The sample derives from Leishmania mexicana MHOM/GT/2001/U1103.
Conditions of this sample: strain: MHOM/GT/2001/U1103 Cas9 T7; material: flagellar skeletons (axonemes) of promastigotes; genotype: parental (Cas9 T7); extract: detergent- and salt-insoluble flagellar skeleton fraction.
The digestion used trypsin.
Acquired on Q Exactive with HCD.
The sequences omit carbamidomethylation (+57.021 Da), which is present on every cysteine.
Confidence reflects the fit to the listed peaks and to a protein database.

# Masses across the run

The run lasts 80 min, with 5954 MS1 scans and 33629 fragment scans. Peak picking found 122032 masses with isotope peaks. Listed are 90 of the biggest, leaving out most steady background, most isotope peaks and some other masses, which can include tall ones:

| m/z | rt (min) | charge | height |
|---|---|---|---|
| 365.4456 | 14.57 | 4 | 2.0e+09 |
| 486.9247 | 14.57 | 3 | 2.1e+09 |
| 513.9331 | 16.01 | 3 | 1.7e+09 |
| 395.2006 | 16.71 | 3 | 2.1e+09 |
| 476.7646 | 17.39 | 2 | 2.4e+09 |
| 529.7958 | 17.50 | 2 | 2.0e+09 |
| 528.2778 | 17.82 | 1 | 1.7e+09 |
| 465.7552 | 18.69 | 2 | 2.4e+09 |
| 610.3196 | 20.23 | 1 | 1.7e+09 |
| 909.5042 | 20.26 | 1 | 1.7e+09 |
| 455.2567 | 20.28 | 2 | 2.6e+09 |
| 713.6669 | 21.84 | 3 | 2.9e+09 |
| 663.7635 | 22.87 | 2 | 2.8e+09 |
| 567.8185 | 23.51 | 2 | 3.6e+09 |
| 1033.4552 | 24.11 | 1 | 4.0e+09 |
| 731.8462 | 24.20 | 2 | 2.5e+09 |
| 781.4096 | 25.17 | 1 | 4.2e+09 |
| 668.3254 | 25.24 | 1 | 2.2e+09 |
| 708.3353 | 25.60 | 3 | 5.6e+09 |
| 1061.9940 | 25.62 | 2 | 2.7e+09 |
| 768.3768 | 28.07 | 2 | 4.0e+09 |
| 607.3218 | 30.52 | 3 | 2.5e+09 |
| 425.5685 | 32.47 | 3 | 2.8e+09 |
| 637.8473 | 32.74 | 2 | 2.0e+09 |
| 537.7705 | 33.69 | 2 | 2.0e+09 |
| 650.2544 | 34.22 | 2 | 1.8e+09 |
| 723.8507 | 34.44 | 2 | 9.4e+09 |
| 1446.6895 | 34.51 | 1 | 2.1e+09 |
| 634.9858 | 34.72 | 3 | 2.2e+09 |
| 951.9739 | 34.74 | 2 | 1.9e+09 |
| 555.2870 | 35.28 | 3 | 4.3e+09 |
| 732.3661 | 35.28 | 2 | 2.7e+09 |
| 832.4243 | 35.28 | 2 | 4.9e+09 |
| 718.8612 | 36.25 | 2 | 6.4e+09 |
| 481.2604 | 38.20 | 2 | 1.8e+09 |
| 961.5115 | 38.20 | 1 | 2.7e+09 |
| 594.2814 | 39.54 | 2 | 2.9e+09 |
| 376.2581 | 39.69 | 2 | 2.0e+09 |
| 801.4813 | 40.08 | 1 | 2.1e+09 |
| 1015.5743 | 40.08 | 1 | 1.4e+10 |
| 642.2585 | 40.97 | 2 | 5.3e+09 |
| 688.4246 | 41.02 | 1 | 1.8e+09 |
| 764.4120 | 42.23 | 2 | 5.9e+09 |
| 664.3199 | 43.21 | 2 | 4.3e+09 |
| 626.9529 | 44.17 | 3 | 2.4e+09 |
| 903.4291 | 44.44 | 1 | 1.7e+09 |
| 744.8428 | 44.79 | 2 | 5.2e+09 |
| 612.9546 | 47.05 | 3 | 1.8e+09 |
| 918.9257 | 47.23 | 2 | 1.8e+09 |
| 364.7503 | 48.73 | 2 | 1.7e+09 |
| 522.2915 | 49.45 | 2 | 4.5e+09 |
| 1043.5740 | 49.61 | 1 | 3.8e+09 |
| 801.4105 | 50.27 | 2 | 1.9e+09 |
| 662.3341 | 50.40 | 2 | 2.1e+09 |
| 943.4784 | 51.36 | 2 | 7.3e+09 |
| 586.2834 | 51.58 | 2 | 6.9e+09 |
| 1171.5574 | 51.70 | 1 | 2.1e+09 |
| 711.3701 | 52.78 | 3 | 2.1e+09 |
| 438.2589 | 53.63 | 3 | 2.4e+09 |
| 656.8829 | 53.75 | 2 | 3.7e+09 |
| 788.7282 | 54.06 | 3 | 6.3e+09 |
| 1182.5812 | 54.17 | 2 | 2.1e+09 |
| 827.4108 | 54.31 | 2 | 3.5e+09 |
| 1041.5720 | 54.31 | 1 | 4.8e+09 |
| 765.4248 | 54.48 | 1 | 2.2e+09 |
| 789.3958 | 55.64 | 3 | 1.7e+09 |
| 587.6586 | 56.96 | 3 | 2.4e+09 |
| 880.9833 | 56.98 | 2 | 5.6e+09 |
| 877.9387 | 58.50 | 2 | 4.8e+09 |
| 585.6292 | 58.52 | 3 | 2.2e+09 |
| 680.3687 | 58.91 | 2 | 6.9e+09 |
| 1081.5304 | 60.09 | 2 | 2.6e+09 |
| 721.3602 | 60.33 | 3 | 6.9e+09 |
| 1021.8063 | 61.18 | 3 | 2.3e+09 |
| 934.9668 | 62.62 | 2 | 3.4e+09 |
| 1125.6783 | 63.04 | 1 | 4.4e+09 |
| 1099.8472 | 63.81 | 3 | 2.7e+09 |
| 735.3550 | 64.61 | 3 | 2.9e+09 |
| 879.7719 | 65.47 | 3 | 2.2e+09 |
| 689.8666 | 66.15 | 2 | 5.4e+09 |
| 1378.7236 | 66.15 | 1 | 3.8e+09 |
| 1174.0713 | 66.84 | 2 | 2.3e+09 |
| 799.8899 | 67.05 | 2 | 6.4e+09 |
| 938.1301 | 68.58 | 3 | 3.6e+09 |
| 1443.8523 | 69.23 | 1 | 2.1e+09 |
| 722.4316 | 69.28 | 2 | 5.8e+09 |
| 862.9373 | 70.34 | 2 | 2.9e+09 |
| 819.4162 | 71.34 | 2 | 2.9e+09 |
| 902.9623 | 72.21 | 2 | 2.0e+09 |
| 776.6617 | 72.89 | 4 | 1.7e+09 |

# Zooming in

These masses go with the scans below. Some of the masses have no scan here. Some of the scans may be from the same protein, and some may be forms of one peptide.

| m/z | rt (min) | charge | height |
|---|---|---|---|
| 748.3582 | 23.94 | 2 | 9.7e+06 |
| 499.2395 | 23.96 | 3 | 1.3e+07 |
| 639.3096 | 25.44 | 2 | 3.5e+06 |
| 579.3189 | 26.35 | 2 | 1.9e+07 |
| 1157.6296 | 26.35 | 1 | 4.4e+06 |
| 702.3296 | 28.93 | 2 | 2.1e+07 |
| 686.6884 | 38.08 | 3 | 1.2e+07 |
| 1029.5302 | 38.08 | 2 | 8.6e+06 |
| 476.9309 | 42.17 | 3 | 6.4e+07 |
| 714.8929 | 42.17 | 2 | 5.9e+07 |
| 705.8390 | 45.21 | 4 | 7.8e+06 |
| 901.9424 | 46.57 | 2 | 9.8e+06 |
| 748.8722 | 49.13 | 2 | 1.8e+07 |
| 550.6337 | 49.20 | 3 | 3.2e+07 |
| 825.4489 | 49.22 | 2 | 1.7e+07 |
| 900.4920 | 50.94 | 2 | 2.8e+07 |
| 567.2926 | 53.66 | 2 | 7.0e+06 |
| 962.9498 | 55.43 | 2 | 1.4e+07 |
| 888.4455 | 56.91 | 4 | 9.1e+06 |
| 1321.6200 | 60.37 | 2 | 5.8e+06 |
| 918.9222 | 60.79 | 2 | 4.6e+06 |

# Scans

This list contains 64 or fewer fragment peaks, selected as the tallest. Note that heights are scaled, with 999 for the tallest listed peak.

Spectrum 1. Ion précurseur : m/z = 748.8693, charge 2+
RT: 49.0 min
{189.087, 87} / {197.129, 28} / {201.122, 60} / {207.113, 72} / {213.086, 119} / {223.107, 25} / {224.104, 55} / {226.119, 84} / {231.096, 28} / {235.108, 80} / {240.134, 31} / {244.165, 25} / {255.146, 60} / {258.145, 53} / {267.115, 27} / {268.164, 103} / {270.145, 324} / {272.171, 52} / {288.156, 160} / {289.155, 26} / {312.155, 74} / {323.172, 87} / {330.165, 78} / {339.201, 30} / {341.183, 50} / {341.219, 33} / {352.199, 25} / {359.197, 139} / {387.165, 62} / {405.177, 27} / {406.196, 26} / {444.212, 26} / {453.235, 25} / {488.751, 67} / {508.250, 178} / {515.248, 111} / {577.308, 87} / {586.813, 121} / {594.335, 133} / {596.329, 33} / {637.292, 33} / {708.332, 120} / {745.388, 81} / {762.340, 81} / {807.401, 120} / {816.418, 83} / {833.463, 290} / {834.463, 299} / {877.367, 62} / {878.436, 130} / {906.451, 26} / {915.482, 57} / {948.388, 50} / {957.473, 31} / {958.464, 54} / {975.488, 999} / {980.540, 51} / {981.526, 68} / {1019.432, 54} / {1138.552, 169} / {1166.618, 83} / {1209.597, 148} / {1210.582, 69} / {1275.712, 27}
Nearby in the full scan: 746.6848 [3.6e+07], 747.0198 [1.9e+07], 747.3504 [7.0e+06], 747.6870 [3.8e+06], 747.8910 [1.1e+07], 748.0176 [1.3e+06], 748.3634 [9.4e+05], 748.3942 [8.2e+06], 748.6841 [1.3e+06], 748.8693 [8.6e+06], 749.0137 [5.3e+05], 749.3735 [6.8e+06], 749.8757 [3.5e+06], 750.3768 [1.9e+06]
Candidate peptides:
1. TSVAYPAVAEGFER: fairly confident
Interpreted peaks:
ion	m/z
b2	189.087
int(AY-CO)	207.113
int(AY)	235.108
int(SVA-H2O)	240.134
int(SVA)	258.145
int(PAV)	268.164
b3-H2O	270.145
b3	288.156
int(PAVA)	339.201
b4-H2O	341.183
b4	359.197
int(AEGF)	405.177
y4	508.250
y5	637.292
y6	708.332
y7	807.401
y8	878.436
y9-H2O	957.473
y9-NH3	958.464
y9	975.488
y10	1138.552
y11	1209.597

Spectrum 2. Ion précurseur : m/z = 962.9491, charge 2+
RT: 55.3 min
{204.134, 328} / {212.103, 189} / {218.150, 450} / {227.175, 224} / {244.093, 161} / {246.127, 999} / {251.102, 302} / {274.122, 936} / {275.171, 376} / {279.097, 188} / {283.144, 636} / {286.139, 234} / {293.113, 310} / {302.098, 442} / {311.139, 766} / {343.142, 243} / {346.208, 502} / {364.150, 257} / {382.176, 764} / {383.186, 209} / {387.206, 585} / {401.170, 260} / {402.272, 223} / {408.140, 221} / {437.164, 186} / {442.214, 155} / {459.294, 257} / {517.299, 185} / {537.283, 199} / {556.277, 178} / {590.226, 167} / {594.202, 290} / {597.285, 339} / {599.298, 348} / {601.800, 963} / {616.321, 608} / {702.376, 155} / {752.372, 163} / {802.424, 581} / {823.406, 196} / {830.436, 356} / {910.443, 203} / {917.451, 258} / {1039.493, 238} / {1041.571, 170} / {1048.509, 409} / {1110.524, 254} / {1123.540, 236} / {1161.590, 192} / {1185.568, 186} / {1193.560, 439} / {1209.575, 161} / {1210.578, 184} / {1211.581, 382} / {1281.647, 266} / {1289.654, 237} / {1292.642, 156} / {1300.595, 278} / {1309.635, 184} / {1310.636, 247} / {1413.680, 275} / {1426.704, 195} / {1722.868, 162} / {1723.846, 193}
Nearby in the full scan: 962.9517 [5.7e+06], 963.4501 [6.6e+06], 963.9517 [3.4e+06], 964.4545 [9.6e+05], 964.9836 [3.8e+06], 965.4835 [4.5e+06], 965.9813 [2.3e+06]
Candidate peptides:
1. VADDYEALSMGANELAAGK: fairly confident
Interpreted peaks:
ion	m/z
y2	204.134
y3	275.171
b3	286.139
y4	346.208
b4	401.170
y5	459.294
y7	702.376
y9	830.436
y11	1048.509
y12	1161.590
Likely interfering peptide: FYAILDERDSVPGGMVR, charge 2, m/z 962.99; its peaks: b2 311.139, b3 382.176, y6 616.321, y8 802.424, y9 917.451, b9 1123.540, b10 1210.578, b11 1309.635

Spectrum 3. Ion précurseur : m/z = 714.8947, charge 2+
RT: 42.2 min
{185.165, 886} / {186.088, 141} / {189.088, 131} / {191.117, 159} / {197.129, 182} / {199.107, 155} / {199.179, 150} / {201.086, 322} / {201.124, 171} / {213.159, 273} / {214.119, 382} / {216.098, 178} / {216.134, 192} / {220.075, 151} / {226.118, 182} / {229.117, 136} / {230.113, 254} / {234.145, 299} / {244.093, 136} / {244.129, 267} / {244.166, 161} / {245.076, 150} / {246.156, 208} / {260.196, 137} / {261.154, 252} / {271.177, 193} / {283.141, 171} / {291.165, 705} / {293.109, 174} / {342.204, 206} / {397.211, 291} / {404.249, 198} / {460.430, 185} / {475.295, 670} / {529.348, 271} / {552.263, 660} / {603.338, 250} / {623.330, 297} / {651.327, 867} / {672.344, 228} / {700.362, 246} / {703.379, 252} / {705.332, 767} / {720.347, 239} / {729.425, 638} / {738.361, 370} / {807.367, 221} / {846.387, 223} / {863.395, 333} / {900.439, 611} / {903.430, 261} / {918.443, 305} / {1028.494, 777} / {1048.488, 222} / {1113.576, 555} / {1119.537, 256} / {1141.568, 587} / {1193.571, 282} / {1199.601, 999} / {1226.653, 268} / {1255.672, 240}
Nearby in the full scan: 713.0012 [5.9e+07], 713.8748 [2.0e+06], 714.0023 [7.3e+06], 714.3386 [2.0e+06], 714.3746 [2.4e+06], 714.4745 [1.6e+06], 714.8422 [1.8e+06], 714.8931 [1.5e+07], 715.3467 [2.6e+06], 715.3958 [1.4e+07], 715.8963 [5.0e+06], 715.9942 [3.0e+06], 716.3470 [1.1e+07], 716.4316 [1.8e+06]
Candidate peptides:
1. LVSERDAEQLLR: fairly confident
Interpreted peaks:
ion	m/z
a2	185.165
b2	213.159
y2-NH3	271.177
y4	529.348
b6	700.362
y6	729.425
b8	900.439
b9	1028.494
y10-NH3	1199.601

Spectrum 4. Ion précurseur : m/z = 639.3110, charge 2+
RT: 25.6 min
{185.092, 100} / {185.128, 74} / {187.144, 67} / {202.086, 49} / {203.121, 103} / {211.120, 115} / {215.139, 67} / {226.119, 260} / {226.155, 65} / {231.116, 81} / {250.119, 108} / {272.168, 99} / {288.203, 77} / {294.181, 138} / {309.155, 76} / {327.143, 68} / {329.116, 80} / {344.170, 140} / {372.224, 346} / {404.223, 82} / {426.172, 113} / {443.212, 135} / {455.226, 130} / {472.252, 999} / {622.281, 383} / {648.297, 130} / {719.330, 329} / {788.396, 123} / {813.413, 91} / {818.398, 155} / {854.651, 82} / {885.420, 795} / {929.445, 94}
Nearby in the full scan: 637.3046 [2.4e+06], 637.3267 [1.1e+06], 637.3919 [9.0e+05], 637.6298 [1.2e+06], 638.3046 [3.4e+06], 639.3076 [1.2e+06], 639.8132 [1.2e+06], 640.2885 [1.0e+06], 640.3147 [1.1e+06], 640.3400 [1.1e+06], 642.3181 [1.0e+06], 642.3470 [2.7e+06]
Candidate peptides:
1. ALM[Oxidation]QVAEDASAR: fairly confident
Interpreted peaks:
ion	m/z
b2	185.128
y4	404.223
y6	648.297
y7	719.330
y8	818.398

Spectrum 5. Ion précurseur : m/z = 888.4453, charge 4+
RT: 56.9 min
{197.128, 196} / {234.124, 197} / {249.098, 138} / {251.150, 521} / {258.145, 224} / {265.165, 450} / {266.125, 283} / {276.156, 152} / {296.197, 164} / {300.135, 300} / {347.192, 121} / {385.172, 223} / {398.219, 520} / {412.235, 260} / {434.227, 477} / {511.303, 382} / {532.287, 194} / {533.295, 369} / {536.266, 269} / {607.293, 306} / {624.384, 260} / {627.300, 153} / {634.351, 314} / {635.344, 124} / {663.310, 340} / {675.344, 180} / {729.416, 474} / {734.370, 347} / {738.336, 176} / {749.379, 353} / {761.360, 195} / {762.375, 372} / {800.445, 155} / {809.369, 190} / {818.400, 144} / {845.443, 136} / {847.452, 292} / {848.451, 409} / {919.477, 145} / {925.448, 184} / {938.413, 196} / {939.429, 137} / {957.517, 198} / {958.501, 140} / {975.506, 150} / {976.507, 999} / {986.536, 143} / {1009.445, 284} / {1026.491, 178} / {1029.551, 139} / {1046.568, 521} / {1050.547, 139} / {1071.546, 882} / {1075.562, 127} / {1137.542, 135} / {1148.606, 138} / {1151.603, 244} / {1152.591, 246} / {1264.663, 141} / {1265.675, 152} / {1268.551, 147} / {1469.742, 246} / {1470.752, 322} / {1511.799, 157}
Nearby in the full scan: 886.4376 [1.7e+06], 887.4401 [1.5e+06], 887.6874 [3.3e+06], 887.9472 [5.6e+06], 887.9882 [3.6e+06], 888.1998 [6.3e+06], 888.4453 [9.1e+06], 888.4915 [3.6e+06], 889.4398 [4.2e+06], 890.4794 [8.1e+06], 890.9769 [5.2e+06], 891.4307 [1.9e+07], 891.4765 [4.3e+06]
Candidate peptides:
1. HQAAQAMAEAKPSAELETTIPAMVPEGLHEVYK selected as M+3: fairly confident
Interpreted peaks:
ion	m/z
b2-NH3	249.098
b2	266.125
int(PAM)	300.135
int(PSAE)	385.172
b6	607.293
int(PSAELE)	627.300
int(PEGLHE)	663.310
y5	675.344
b7	738.336
b15++	761.360
b8	809.369
y7	845.443
b9	938.413
b10	1009.445
y9	1071.546
b11	1137.542
y10-H2O	1152.591
y13	1469.742
y13 iso1	1470.752

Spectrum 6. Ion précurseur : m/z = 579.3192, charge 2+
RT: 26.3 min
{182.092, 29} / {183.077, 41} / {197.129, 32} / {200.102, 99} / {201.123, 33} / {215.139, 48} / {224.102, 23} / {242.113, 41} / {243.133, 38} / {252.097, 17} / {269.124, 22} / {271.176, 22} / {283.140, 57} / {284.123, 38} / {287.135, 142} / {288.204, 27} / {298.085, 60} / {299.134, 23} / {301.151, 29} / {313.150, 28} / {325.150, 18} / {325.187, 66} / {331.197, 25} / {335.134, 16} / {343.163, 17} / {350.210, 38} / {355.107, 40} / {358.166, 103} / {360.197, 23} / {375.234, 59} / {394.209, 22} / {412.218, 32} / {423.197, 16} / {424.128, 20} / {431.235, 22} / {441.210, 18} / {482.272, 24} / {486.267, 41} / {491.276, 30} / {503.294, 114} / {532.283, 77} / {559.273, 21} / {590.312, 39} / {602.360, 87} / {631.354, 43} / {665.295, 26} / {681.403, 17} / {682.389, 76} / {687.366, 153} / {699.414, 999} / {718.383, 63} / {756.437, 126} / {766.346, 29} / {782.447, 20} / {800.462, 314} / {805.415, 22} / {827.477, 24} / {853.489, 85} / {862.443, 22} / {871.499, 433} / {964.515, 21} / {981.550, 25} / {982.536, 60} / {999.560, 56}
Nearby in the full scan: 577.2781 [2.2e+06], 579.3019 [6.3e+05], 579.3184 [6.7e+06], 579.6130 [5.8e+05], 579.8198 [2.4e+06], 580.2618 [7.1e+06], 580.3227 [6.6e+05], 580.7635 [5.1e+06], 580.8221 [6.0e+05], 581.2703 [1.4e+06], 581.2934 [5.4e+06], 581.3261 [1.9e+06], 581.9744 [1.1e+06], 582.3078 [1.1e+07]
Candidate peptides:
1. SAQATPVQSLR: confident
Interpreted peaks:
ion	m/z
int(PV)	197.129
int(AQ)	200.102
int(SL)	201.123
b3-H2O	269.124
y2-NH3	271.176
int(QAT-H2O)	283.140
b3	287.135
y2	288.204
int(QAT)	301.151
int(PVQ)	325.187
y6++	350.210
y3	375.234
int(PVQS)	412.218
b5-H2O	441.210
y4-NH3	486.267
y9-H2O++	491.276
y4	503.294
y5	602.360
y6-H2O	681.403
y6-NH3	682.389
y6	699.414
y7-H2O	782.447
y7	800.462
y8-H2O	853.489
y8	871.499
y9-H2O	981.550
y9-NH3	982.536
y9	999.560

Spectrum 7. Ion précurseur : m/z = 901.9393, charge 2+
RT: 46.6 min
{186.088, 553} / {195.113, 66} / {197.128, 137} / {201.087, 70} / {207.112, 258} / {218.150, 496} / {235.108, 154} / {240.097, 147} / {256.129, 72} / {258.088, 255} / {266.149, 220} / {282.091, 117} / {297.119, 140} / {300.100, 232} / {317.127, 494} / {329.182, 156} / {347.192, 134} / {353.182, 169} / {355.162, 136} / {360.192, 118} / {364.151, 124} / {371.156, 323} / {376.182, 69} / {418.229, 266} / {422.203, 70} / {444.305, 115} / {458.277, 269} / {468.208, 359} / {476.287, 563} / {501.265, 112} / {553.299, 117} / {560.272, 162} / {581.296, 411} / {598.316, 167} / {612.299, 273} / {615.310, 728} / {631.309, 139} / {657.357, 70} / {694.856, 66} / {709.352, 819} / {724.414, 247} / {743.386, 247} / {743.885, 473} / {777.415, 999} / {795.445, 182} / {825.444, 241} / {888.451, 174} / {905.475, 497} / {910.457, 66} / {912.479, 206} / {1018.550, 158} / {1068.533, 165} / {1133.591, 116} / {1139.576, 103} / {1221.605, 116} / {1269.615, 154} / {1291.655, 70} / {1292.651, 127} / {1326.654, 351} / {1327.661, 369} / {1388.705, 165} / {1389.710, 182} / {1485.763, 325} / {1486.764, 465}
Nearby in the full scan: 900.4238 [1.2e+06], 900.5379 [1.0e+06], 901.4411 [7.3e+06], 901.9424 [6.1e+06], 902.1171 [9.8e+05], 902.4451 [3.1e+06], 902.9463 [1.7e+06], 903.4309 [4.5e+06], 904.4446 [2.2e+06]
Candidate peptides:
1. NAMPPASDLQPVYAEAK selected as M+1: confident
Interpreted peaks:
ion	m/z
b2	186.088
y2	218.150
int(PAS)	256.129
int(PPA)	266.149
b3-NH3	300.100
b3	317.127
y3-H2O	329.182
y3	347.192
int(PPAS)	353.182
int(PVY)	360.192
int(YAE)	364.151
int(PASD)	371.156
y4	418.229
int(PPASD)	468.208
y9-NH3++	501.265
int(PVYAE)	560.272
y5	581.296
int(PASDLQ)	612.299
int(PVYAEA)	631.309
y13++	694.856
y14++	743.386
y14++ iso1	743.885
y7	777.415
y8-NH3	888.451
y8	905.475
y9	1018.550
y10	1133.591
b12	1221.605
y12	1291.655
y12 iso1	1292.651
y13	1388.705
y13 iso1	1389.710
y14	1485.763
y14 iso1	1486.764

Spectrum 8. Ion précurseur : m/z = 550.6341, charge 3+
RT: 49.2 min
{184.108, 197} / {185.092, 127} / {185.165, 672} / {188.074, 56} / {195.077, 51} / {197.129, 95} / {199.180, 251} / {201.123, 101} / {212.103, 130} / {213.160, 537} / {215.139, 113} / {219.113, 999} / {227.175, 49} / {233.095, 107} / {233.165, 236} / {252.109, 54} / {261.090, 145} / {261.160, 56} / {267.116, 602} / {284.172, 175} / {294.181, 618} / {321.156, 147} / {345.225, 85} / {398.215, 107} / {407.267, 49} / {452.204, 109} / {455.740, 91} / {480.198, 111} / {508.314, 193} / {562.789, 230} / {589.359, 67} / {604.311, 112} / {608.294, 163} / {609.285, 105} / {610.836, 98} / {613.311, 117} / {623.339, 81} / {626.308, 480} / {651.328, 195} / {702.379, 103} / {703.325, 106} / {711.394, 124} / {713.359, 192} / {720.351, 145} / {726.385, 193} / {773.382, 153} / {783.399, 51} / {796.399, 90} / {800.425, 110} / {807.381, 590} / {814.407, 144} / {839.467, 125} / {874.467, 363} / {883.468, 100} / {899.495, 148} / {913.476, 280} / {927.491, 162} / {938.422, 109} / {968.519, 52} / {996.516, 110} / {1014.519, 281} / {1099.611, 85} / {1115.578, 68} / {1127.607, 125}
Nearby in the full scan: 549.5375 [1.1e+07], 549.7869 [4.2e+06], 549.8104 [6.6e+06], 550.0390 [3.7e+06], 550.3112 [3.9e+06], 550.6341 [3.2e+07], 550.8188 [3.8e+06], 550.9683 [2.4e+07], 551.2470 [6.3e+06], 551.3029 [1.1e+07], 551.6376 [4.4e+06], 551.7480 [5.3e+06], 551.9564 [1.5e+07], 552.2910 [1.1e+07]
Candidate peptides:
1. QTSIVRDQVDTLFK: fairly confident
Interpreted peaks:
ion	m/z
b2-H2O	212.103
y2	294.181
y3	407.267
b8-H2O++	455.740
y4	508.314
b10-H2O++	562.789
y10++	610.836
b11-H2O++	613.311
y5	623.339
y12-NH3++	702.379
b7-NH3	783.399
b7	800.425

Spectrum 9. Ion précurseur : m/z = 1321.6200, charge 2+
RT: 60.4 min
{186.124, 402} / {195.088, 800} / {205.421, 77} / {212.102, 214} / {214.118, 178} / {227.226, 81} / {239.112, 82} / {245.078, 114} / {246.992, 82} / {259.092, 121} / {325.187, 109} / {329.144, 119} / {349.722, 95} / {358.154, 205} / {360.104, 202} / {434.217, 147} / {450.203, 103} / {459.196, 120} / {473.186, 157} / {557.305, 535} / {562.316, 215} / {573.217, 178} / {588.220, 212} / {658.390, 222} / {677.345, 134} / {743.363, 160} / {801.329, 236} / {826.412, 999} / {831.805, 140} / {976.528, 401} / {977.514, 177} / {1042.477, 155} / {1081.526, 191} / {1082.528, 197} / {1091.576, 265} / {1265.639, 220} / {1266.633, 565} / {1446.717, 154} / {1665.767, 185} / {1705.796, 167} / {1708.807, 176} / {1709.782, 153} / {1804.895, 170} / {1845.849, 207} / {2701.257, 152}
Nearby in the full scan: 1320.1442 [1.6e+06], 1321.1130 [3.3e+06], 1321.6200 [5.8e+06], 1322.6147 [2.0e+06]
Candidate peptides: not identified

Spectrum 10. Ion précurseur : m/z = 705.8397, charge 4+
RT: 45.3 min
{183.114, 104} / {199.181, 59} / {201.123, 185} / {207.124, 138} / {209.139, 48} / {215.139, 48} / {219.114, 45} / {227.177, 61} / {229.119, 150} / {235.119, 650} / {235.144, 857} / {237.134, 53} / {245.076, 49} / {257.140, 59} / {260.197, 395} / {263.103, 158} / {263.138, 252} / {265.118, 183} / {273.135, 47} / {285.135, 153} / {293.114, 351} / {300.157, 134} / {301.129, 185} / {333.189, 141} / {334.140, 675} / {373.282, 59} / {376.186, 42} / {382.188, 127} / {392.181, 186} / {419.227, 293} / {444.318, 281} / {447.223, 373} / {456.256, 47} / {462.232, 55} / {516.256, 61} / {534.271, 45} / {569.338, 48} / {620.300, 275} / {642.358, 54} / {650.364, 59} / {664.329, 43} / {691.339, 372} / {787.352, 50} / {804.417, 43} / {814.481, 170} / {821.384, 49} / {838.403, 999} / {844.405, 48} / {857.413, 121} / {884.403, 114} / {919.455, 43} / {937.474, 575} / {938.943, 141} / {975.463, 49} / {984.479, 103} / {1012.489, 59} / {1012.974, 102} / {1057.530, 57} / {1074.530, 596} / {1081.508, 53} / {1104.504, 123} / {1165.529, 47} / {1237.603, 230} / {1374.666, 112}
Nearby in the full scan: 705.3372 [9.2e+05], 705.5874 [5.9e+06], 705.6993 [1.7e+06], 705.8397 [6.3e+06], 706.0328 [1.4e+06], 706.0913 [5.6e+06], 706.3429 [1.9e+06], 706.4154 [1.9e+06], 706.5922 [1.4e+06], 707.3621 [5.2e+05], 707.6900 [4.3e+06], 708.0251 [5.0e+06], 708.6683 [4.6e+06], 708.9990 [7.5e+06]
Candidate peptides:
1. VYEVAPHFYGPGQHYHVFAGTEASR selected as M+1: confident
Interpreted peaks:
ion	m/z
int(EV-CO)	201.123
int(PH-CO)	207.124
int(HV-CO)	209.139
int(FA)	219.114
int(EV)	229.119
int(PH)	235.119
a2	235.144
int(HV)	237.134
int(HF-CO)	257.140
b2	263.138
int(YE-CO)	265.118
y5-H2O++	273.135
int(HF)	285.135
int(YE)	293.114
int(EVA)	300.157
int(HY)	301.129
y3	333.189
int(PHF)	382.188
b3	392.181
y4	462.232
y6	620.300
y7	691.339
y8-NH3	821.384
y8	838.403
y16++	857.413
y9-H2O	919.455
y9	937.474
y17++	938.943
y18++	1012.489
y10	1074.530
y11	1237.603
y12	1374.666

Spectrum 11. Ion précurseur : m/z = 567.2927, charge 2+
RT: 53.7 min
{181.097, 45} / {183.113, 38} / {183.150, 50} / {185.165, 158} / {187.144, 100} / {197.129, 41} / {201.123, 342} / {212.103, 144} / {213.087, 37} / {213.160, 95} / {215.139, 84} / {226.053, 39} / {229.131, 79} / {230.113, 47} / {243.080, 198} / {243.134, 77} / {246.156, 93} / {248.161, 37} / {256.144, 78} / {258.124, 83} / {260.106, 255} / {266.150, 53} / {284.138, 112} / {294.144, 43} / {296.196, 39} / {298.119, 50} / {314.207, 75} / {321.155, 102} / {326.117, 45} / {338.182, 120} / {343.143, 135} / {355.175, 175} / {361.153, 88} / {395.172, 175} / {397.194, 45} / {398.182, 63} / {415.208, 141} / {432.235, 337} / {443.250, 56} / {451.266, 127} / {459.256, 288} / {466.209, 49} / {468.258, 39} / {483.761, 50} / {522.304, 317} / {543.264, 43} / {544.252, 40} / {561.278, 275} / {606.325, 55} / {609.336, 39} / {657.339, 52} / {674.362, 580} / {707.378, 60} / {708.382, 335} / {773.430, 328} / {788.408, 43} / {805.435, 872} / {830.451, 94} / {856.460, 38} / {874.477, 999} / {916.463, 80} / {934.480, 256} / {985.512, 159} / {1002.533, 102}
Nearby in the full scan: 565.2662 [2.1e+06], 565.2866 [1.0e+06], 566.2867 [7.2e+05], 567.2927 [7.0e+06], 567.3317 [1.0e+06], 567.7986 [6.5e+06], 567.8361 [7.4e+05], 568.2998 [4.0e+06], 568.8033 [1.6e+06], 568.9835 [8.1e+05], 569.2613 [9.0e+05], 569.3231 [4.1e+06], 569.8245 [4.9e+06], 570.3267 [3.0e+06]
Candidate peptides:
1. MQTVLEWAR: confident
Interpreted peaks:
ion	m/z
int(TV-H2O)	183.113
int(VL-CO)	185.165
int(TV)	201.123
int(QT-H2O)	212.103
int(VL)	213.160
int(LE-CO)	215.139
y2-NH3	229.131
int(QT)	230.113
b2-NH3	243.080
int(LE)	243.134
y2	246.156
int(WA)	258.124
b2	260.106
int(TVL-H2O)	296.196
int(TVL)	314.207
b3-H2O	343.143
b3	361.153
y3-NH3	415.208
y3	432.235
int(TVLE)	443.250
y4-H2O	543.264
y4-NH3	544.252
y4	561.278
y5-NH3	657.339
y5	674.362
y6	773.430
y7-H2O	856.460
y7	874.477
y8-NH3	985.512
y8	1002.533

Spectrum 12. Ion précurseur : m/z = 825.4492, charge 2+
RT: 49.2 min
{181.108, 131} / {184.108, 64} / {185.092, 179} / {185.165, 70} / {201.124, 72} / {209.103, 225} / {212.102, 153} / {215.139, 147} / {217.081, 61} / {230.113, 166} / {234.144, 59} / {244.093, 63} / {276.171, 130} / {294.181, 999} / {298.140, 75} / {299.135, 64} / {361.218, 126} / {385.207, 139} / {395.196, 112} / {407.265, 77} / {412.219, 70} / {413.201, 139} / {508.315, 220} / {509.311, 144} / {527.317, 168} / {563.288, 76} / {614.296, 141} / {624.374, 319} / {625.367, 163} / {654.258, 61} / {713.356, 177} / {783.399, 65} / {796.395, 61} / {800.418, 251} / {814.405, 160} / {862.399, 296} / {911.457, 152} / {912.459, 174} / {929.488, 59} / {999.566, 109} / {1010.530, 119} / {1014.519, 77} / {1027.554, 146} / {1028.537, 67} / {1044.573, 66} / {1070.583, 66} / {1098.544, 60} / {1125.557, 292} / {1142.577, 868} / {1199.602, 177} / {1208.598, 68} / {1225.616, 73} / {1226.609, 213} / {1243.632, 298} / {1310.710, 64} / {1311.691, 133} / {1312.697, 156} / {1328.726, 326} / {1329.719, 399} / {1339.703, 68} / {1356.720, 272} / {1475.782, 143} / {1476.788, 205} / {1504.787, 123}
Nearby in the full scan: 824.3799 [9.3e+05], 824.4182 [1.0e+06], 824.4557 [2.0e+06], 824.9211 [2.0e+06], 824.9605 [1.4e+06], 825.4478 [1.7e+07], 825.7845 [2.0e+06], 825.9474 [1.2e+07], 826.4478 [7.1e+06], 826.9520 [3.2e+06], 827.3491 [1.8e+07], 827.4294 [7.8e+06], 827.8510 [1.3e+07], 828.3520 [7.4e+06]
The same neutral mass as scan 8, at another charge and at about the same time. The peaks in common include scan 8's b7, y2, y3 and y4.
Candidate peptides:
1. QTSIVRDQVDTLFK: fairly confident
Interpreted peaks:
ion	m/z
int(SI)	201.124
b2-H2O	212.102
int(TL)	215.139
int(DT)	217.081
b2	230.113
int(DQ)	244.093
y2-H2O	276.171
y2	294.181
b3-H2O	299.135
y3	407.265
b4-H2O	412.219
b4-NH3	413.201
y4	508.315
b10-NH3++	563.288
b7-NH3	783.399
b7	800.418
b8-NH3	911.457
b8-NH3 iso1	912.459
b9-NH3	1010.530
b9	1027.554
b10-NH3	1125.557
b10	1142.577
b11-H2O	1225.616
b11-NH3	1226.609
b11	1243.632
b12	1356.720
y13-NH3	1504.787

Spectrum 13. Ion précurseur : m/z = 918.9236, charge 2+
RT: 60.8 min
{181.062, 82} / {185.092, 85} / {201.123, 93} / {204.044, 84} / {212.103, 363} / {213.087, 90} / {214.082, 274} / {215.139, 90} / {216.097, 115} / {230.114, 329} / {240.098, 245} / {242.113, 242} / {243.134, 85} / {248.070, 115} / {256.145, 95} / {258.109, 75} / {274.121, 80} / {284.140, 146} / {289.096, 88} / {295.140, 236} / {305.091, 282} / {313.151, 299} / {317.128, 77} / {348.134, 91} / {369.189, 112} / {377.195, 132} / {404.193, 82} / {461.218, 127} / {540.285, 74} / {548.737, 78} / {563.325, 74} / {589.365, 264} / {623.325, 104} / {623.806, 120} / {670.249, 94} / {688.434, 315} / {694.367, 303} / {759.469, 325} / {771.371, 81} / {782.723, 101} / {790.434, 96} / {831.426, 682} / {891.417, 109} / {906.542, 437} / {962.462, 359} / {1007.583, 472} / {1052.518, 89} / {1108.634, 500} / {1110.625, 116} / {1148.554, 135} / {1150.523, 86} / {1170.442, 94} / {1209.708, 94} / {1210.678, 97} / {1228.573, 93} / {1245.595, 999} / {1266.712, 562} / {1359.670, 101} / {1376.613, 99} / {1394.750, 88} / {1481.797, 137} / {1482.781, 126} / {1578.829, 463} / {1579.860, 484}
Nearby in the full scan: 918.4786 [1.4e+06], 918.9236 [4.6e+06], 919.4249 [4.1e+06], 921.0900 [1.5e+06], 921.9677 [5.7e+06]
Candidate peptides:
1. SCGATNPWMHAFVAMR selected as M+1: fairly confident
Interpreted peaks:
ion	m/z
int(GAT-H2O)	212.103
int(GAT)	230.114
b2	248.070
int(CGA)	289.096
int(TNP-H2O)	295.140
b3	305.091
int(TNP)	313.151
y3	377.195
y5	623.325
b7-H2O	670.249
y6	694.367
y7	831.426
y8	962.462
y9	1148.554
y10-NH3	1228.573
y10	1245.595

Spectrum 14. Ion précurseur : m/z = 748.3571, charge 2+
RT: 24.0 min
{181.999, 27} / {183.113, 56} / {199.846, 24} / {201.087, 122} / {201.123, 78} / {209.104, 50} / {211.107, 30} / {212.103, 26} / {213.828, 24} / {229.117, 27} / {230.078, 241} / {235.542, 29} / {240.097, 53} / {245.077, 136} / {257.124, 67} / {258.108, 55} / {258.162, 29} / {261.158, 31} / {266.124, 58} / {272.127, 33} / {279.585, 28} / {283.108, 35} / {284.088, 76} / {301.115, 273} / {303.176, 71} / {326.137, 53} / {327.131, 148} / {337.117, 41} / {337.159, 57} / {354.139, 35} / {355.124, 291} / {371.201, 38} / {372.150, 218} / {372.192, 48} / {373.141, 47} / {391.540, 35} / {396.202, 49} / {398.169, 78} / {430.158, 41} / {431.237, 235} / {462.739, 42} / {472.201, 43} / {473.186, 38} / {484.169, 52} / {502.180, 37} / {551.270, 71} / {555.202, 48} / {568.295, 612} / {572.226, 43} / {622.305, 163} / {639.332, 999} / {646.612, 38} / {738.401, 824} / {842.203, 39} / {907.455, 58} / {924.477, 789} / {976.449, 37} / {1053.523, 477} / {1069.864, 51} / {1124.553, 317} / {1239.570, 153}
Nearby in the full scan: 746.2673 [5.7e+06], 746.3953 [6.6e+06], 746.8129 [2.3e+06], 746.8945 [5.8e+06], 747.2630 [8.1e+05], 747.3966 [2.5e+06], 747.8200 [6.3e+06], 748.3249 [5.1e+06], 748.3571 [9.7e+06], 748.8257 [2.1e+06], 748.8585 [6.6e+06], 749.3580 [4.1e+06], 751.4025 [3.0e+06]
Candidate peptides:
1. AANDAEWVAHQQR: confident
Interpreted peaks:
ion	m/z
int(AE)	201.087
int(AH)	209.104
int(ND)	230.078
b3-NH3	240.097
b3	257.124
int(HQ)	266.124
int(AND)	301.115
y2	303.176
int(AHQ)	337.159
b4-H2O	354.139
b4-NH3	355.124
b4	372.150
int(NDAE)	430.158
y3	431.237
y7++	462.739
y4-NH3	551.270
b6-NH3	555.202
y4	568.295
b6	572.226
y5-NH3	622.305
y5	639.332
y6	738.401
y7-NH3	907.455
y7	924.477
y8	1053.523
y9	1124.553
y10	1239.570

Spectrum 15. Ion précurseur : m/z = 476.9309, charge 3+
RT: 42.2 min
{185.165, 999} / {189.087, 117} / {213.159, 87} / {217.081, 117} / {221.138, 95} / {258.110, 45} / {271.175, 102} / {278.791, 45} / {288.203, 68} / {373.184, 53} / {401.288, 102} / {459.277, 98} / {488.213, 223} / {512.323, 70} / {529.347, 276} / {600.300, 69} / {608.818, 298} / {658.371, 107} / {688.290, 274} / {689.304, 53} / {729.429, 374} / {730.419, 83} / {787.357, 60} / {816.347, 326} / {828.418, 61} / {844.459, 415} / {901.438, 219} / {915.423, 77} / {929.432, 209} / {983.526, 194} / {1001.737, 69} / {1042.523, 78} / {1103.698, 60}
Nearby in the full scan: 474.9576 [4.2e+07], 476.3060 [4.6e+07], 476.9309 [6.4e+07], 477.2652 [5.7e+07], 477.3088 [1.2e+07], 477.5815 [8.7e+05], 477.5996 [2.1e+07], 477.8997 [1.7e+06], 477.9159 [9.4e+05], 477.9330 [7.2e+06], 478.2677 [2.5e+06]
Same neutral mass as scan 3, in a different charge state and at about the same time. Recurring here: scan 3's b2, y4 and y6.
Candidate peptides:
1. LVSERDAEQLLR: confident
Interpreted peaks:
ion	m/z
a2	185.165
int(SE-CO)	189.087
b2	213.159
int(SE)	217.081
int(EQ)	258.110
y2-NH3	271.175
y2	288.203
int(SER)	373.184
y3	401.288
int(SERD)	488.213
y4-NH3	512.323
y4	529.347
y10-NH3++	600.300
y10++	608.818
y6	729.429
y7	844.459
y8-NH3	983.526

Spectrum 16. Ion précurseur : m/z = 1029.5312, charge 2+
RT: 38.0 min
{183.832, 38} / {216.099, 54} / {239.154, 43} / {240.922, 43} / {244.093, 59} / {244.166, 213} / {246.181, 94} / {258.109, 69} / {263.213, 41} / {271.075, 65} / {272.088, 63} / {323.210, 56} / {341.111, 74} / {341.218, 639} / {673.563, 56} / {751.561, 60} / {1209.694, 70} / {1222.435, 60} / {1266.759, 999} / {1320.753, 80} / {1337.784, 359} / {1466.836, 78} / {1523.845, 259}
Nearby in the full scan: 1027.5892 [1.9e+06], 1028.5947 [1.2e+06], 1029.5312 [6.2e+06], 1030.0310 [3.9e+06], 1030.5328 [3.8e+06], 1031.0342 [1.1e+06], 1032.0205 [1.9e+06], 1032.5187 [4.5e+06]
Candidate peptides:
1. DSSSSAGEAPGSGIRPVSGIVK: tentative
Interpreted peaks:
ion	m/z
int(SAG)	216.099
y2	246.181
int(AGE)	258.109
b3-H2O	272.088
y13	1266.759
y14-NH3	1320.753
y14	1337.784
y15	1466.836
y16	1523.845

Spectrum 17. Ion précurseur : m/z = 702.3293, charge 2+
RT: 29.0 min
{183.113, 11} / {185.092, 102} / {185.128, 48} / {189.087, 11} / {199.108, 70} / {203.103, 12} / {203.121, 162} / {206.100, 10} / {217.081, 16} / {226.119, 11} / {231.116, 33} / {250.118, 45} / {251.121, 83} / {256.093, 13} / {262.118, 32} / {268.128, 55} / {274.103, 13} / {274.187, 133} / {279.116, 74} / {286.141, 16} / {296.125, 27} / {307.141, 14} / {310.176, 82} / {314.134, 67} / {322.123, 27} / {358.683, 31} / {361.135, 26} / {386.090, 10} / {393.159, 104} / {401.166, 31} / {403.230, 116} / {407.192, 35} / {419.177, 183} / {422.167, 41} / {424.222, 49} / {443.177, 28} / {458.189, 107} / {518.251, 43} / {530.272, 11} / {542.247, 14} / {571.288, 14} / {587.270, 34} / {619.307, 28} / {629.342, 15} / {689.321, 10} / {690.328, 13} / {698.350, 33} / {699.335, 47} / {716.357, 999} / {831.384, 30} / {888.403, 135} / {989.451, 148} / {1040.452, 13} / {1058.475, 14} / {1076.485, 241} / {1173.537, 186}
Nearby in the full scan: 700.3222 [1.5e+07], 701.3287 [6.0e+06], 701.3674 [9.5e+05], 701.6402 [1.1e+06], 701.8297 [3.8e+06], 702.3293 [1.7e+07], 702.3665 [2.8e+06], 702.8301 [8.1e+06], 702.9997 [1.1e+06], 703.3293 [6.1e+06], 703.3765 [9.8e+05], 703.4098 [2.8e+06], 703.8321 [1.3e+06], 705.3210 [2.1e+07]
Candidate peptides:
1. VMPSTGDPTDEVR: confident
Interpreted peaks:
ion	m/z
int(PS)	185.092
int(ST)	189.087
int(PT)	199.108
a2	203.121
int(TD)	217.081
b2	231.116
int(TGD-H2O)	256.093
int(PST-H2O)	268.128
int(TGD)	274.103
y2	274.187
int(PST)	286.141
int(DPT-H2O)	296.125
int(DPT)	314.134
y6++	358.683
int(STGD)	361.135
y3	403.230
y7-H2O++	407.192
int(PTDE)	443.177
int(PSTGD)	458.189
y4	518.251
int(PTDEV)	542.247
y11++	587.270
y5	619.307
y6-H2O	698.350
y6-NH3	699.335
y6	716.357
y7	831.384
y8	888.403
y9	989.451
y10-H2O	1058.475
y10	1076.485
y11	1173.537

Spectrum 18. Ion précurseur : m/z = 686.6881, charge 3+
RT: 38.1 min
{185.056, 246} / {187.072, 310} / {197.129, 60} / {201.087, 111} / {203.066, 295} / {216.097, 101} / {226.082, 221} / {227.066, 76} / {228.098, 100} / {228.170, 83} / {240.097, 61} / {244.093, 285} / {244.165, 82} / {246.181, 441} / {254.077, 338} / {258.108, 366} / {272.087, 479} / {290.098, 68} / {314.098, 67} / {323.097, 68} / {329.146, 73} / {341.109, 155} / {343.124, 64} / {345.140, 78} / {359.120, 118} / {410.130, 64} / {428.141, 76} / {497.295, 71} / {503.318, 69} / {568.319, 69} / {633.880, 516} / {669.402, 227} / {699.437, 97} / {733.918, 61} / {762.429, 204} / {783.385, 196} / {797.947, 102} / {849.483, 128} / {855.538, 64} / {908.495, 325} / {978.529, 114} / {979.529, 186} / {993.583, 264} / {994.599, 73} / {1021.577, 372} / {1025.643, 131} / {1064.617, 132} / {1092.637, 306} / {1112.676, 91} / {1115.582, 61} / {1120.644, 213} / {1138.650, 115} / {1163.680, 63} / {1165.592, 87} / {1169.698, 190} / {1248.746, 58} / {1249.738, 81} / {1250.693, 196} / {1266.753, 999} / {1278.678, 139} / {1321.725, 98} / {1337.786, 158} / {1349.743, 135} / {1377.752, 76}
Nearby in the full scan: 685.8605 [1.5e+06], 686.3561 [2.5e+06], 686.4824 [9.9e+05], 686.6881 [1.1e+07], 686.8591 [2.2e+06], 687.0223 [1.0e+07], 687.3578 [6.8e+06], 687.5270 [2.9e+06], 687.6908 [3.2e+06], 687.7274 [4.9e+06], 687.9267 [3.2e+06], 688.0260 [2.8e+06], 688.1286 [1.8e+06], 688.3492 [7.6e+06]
Candidate peptides:
1. DSSSSAGEAPGSGIRPVSGIVK: confident
Interpreted peaks:
ion	m/z
b2-H2O	185.056
int(GE)	187.072
int(PV)	197.129
int(EA)	201.087
b2	203.066
int(SAG)	216.097
y2-H2O	228.170
int(AGE-H2O)	240.097
y2	246.181
int(AGE)	258.108
b3-H2O	272.087
b3	290.098
int(AGEA)	329.146
int(SAGE)	345.140
b4-H2O	359.120
y5	503.318
int(PGSGIR)	568.319
y13++	633.880
y14++	669.402
y7	699.437
y15++	733.918
y16++	762.429
y17++	797.947
y8	855.538
y10	1025.643
y11	1112.676
y12	1169.698
y13-H2O	1248.746
y13	1266.753
y14	1337.786

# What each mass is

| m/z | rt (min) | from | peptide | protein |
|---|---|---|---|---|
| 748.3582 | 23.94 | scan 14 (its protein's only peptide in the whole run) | AANDAEWVAHQQR | Uncharacterized protein (E9AXD6) (rests on one peptide) |
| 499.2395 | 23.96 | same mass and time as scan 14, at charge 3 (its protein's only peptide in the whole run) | AANDAEWVAHQQR | Uncharacterized protein (E9AXD6) (rests on one peptide) |
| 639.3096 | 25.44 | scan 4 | ALM[Oxidation]QVAEDASAR | Nuclear pore protein (E9AT28) |
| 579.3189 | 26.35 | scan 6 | SAQATPVQSLR | Nuclear pore protein (E9AT28) |
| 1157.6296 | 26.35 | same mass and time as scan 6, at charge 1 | SAQATPVQSLR | Nuclear pore protein (E9AT28) |
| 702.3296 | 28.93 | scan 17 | VMPSTGDPTDEVR | Nuclear pore protein (E9AT28) |
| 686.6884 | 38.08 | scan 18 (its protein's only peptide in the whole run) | DSSSSAGEAPGSGIRPVSGIVK | Cytochrome b5 heme-binding domain-containing protein (E9B594) (rests on one peptide) |
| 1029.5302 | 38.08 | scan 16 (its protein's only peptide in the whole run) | DSSSSAGEAPGSGIRPVSGIVK (uncertain) | Cytochrome b5 heme-binding domain-containing protein (E9B594), if the peptide is right (rests on one peptide) |
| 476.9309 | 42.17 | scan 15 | LVSERDAEQLLR | Nuclear pore protein (E9AT28) |
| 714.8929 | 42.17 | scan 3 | LVSERDAEQLLR | Nuclear pore protein (E9AT28) |
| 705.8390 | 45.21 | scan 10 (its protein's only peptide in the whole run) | VYEVAPHFYGPGQHYHVFAGTEASR selected as M+1 | Cytochrome b5 heme-binding domain-containing protein (E9B594) (rests on one peptide) |
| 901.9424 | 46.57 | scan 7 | NAMPPASDLQPVYAEAK selected as M+1 | Nuclear pore protein (E9AT28) |
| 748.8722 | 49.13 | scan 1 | TSVAYPAVAEGFER | Nuclear pore protein (E9AT28) |
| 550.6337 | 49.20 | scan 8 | QTSIVRDQVDTLFK | Nuclear pore protein (E9AT28) |
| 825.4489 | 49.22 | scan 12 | QTSIVRDQVDTLFK | Nuclear pore protein (E9AT28) |
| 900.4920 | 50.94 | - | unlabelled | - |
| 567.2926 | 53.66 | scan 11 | MQTVLEWAR | Nuclear pore protein (E9AT28) |
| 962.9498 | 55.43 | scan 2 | VADDYEALSMGANELAAGK | Nuclear pore protein (E9AT28) |
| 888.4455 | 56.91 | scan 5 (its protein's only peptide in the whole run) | HQAAQAMAEAKPSAELETTIPAMVPEGLHEVYK selected as M+3 | Uncharacterized protein (E9AXD6) (rests on one peptide) |
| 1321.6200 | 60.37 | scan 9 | unlabelled | - |
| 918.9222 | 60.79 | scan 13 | SCGATNPWMHAFVAMR selected as M+1 | Nuclear pore protein (E9AT28) |

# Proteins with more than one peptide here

- Scans 1, 2, 3, 4, 6, 7, 8, 11, 12, 13, 15 and 17: 10 peptides of Nuclear pore protein (LMXM_36_2510, E9AT28). These scans cover residues 28-40, 53-64, 178-191, 201-219, 374-389, 424-440, 498-508, 670-681, 869-877 and 883-896 of its 900 residues.
- Scans 5 and 14: 2 peptides of Uncharacterized protein (LMXM_25_0590, E9AXD6). These scans cover residues 39-51 and 60-92 of its 99 residues.
- Scans 10 and 18: 2 peptides of Cytochrome b5 heme-binding domain-containing protein (LMXM_33_3050, E9B594). These scans cover residues 51-72 and 99-123 of its 178 residues. Scan 16 may belong here too.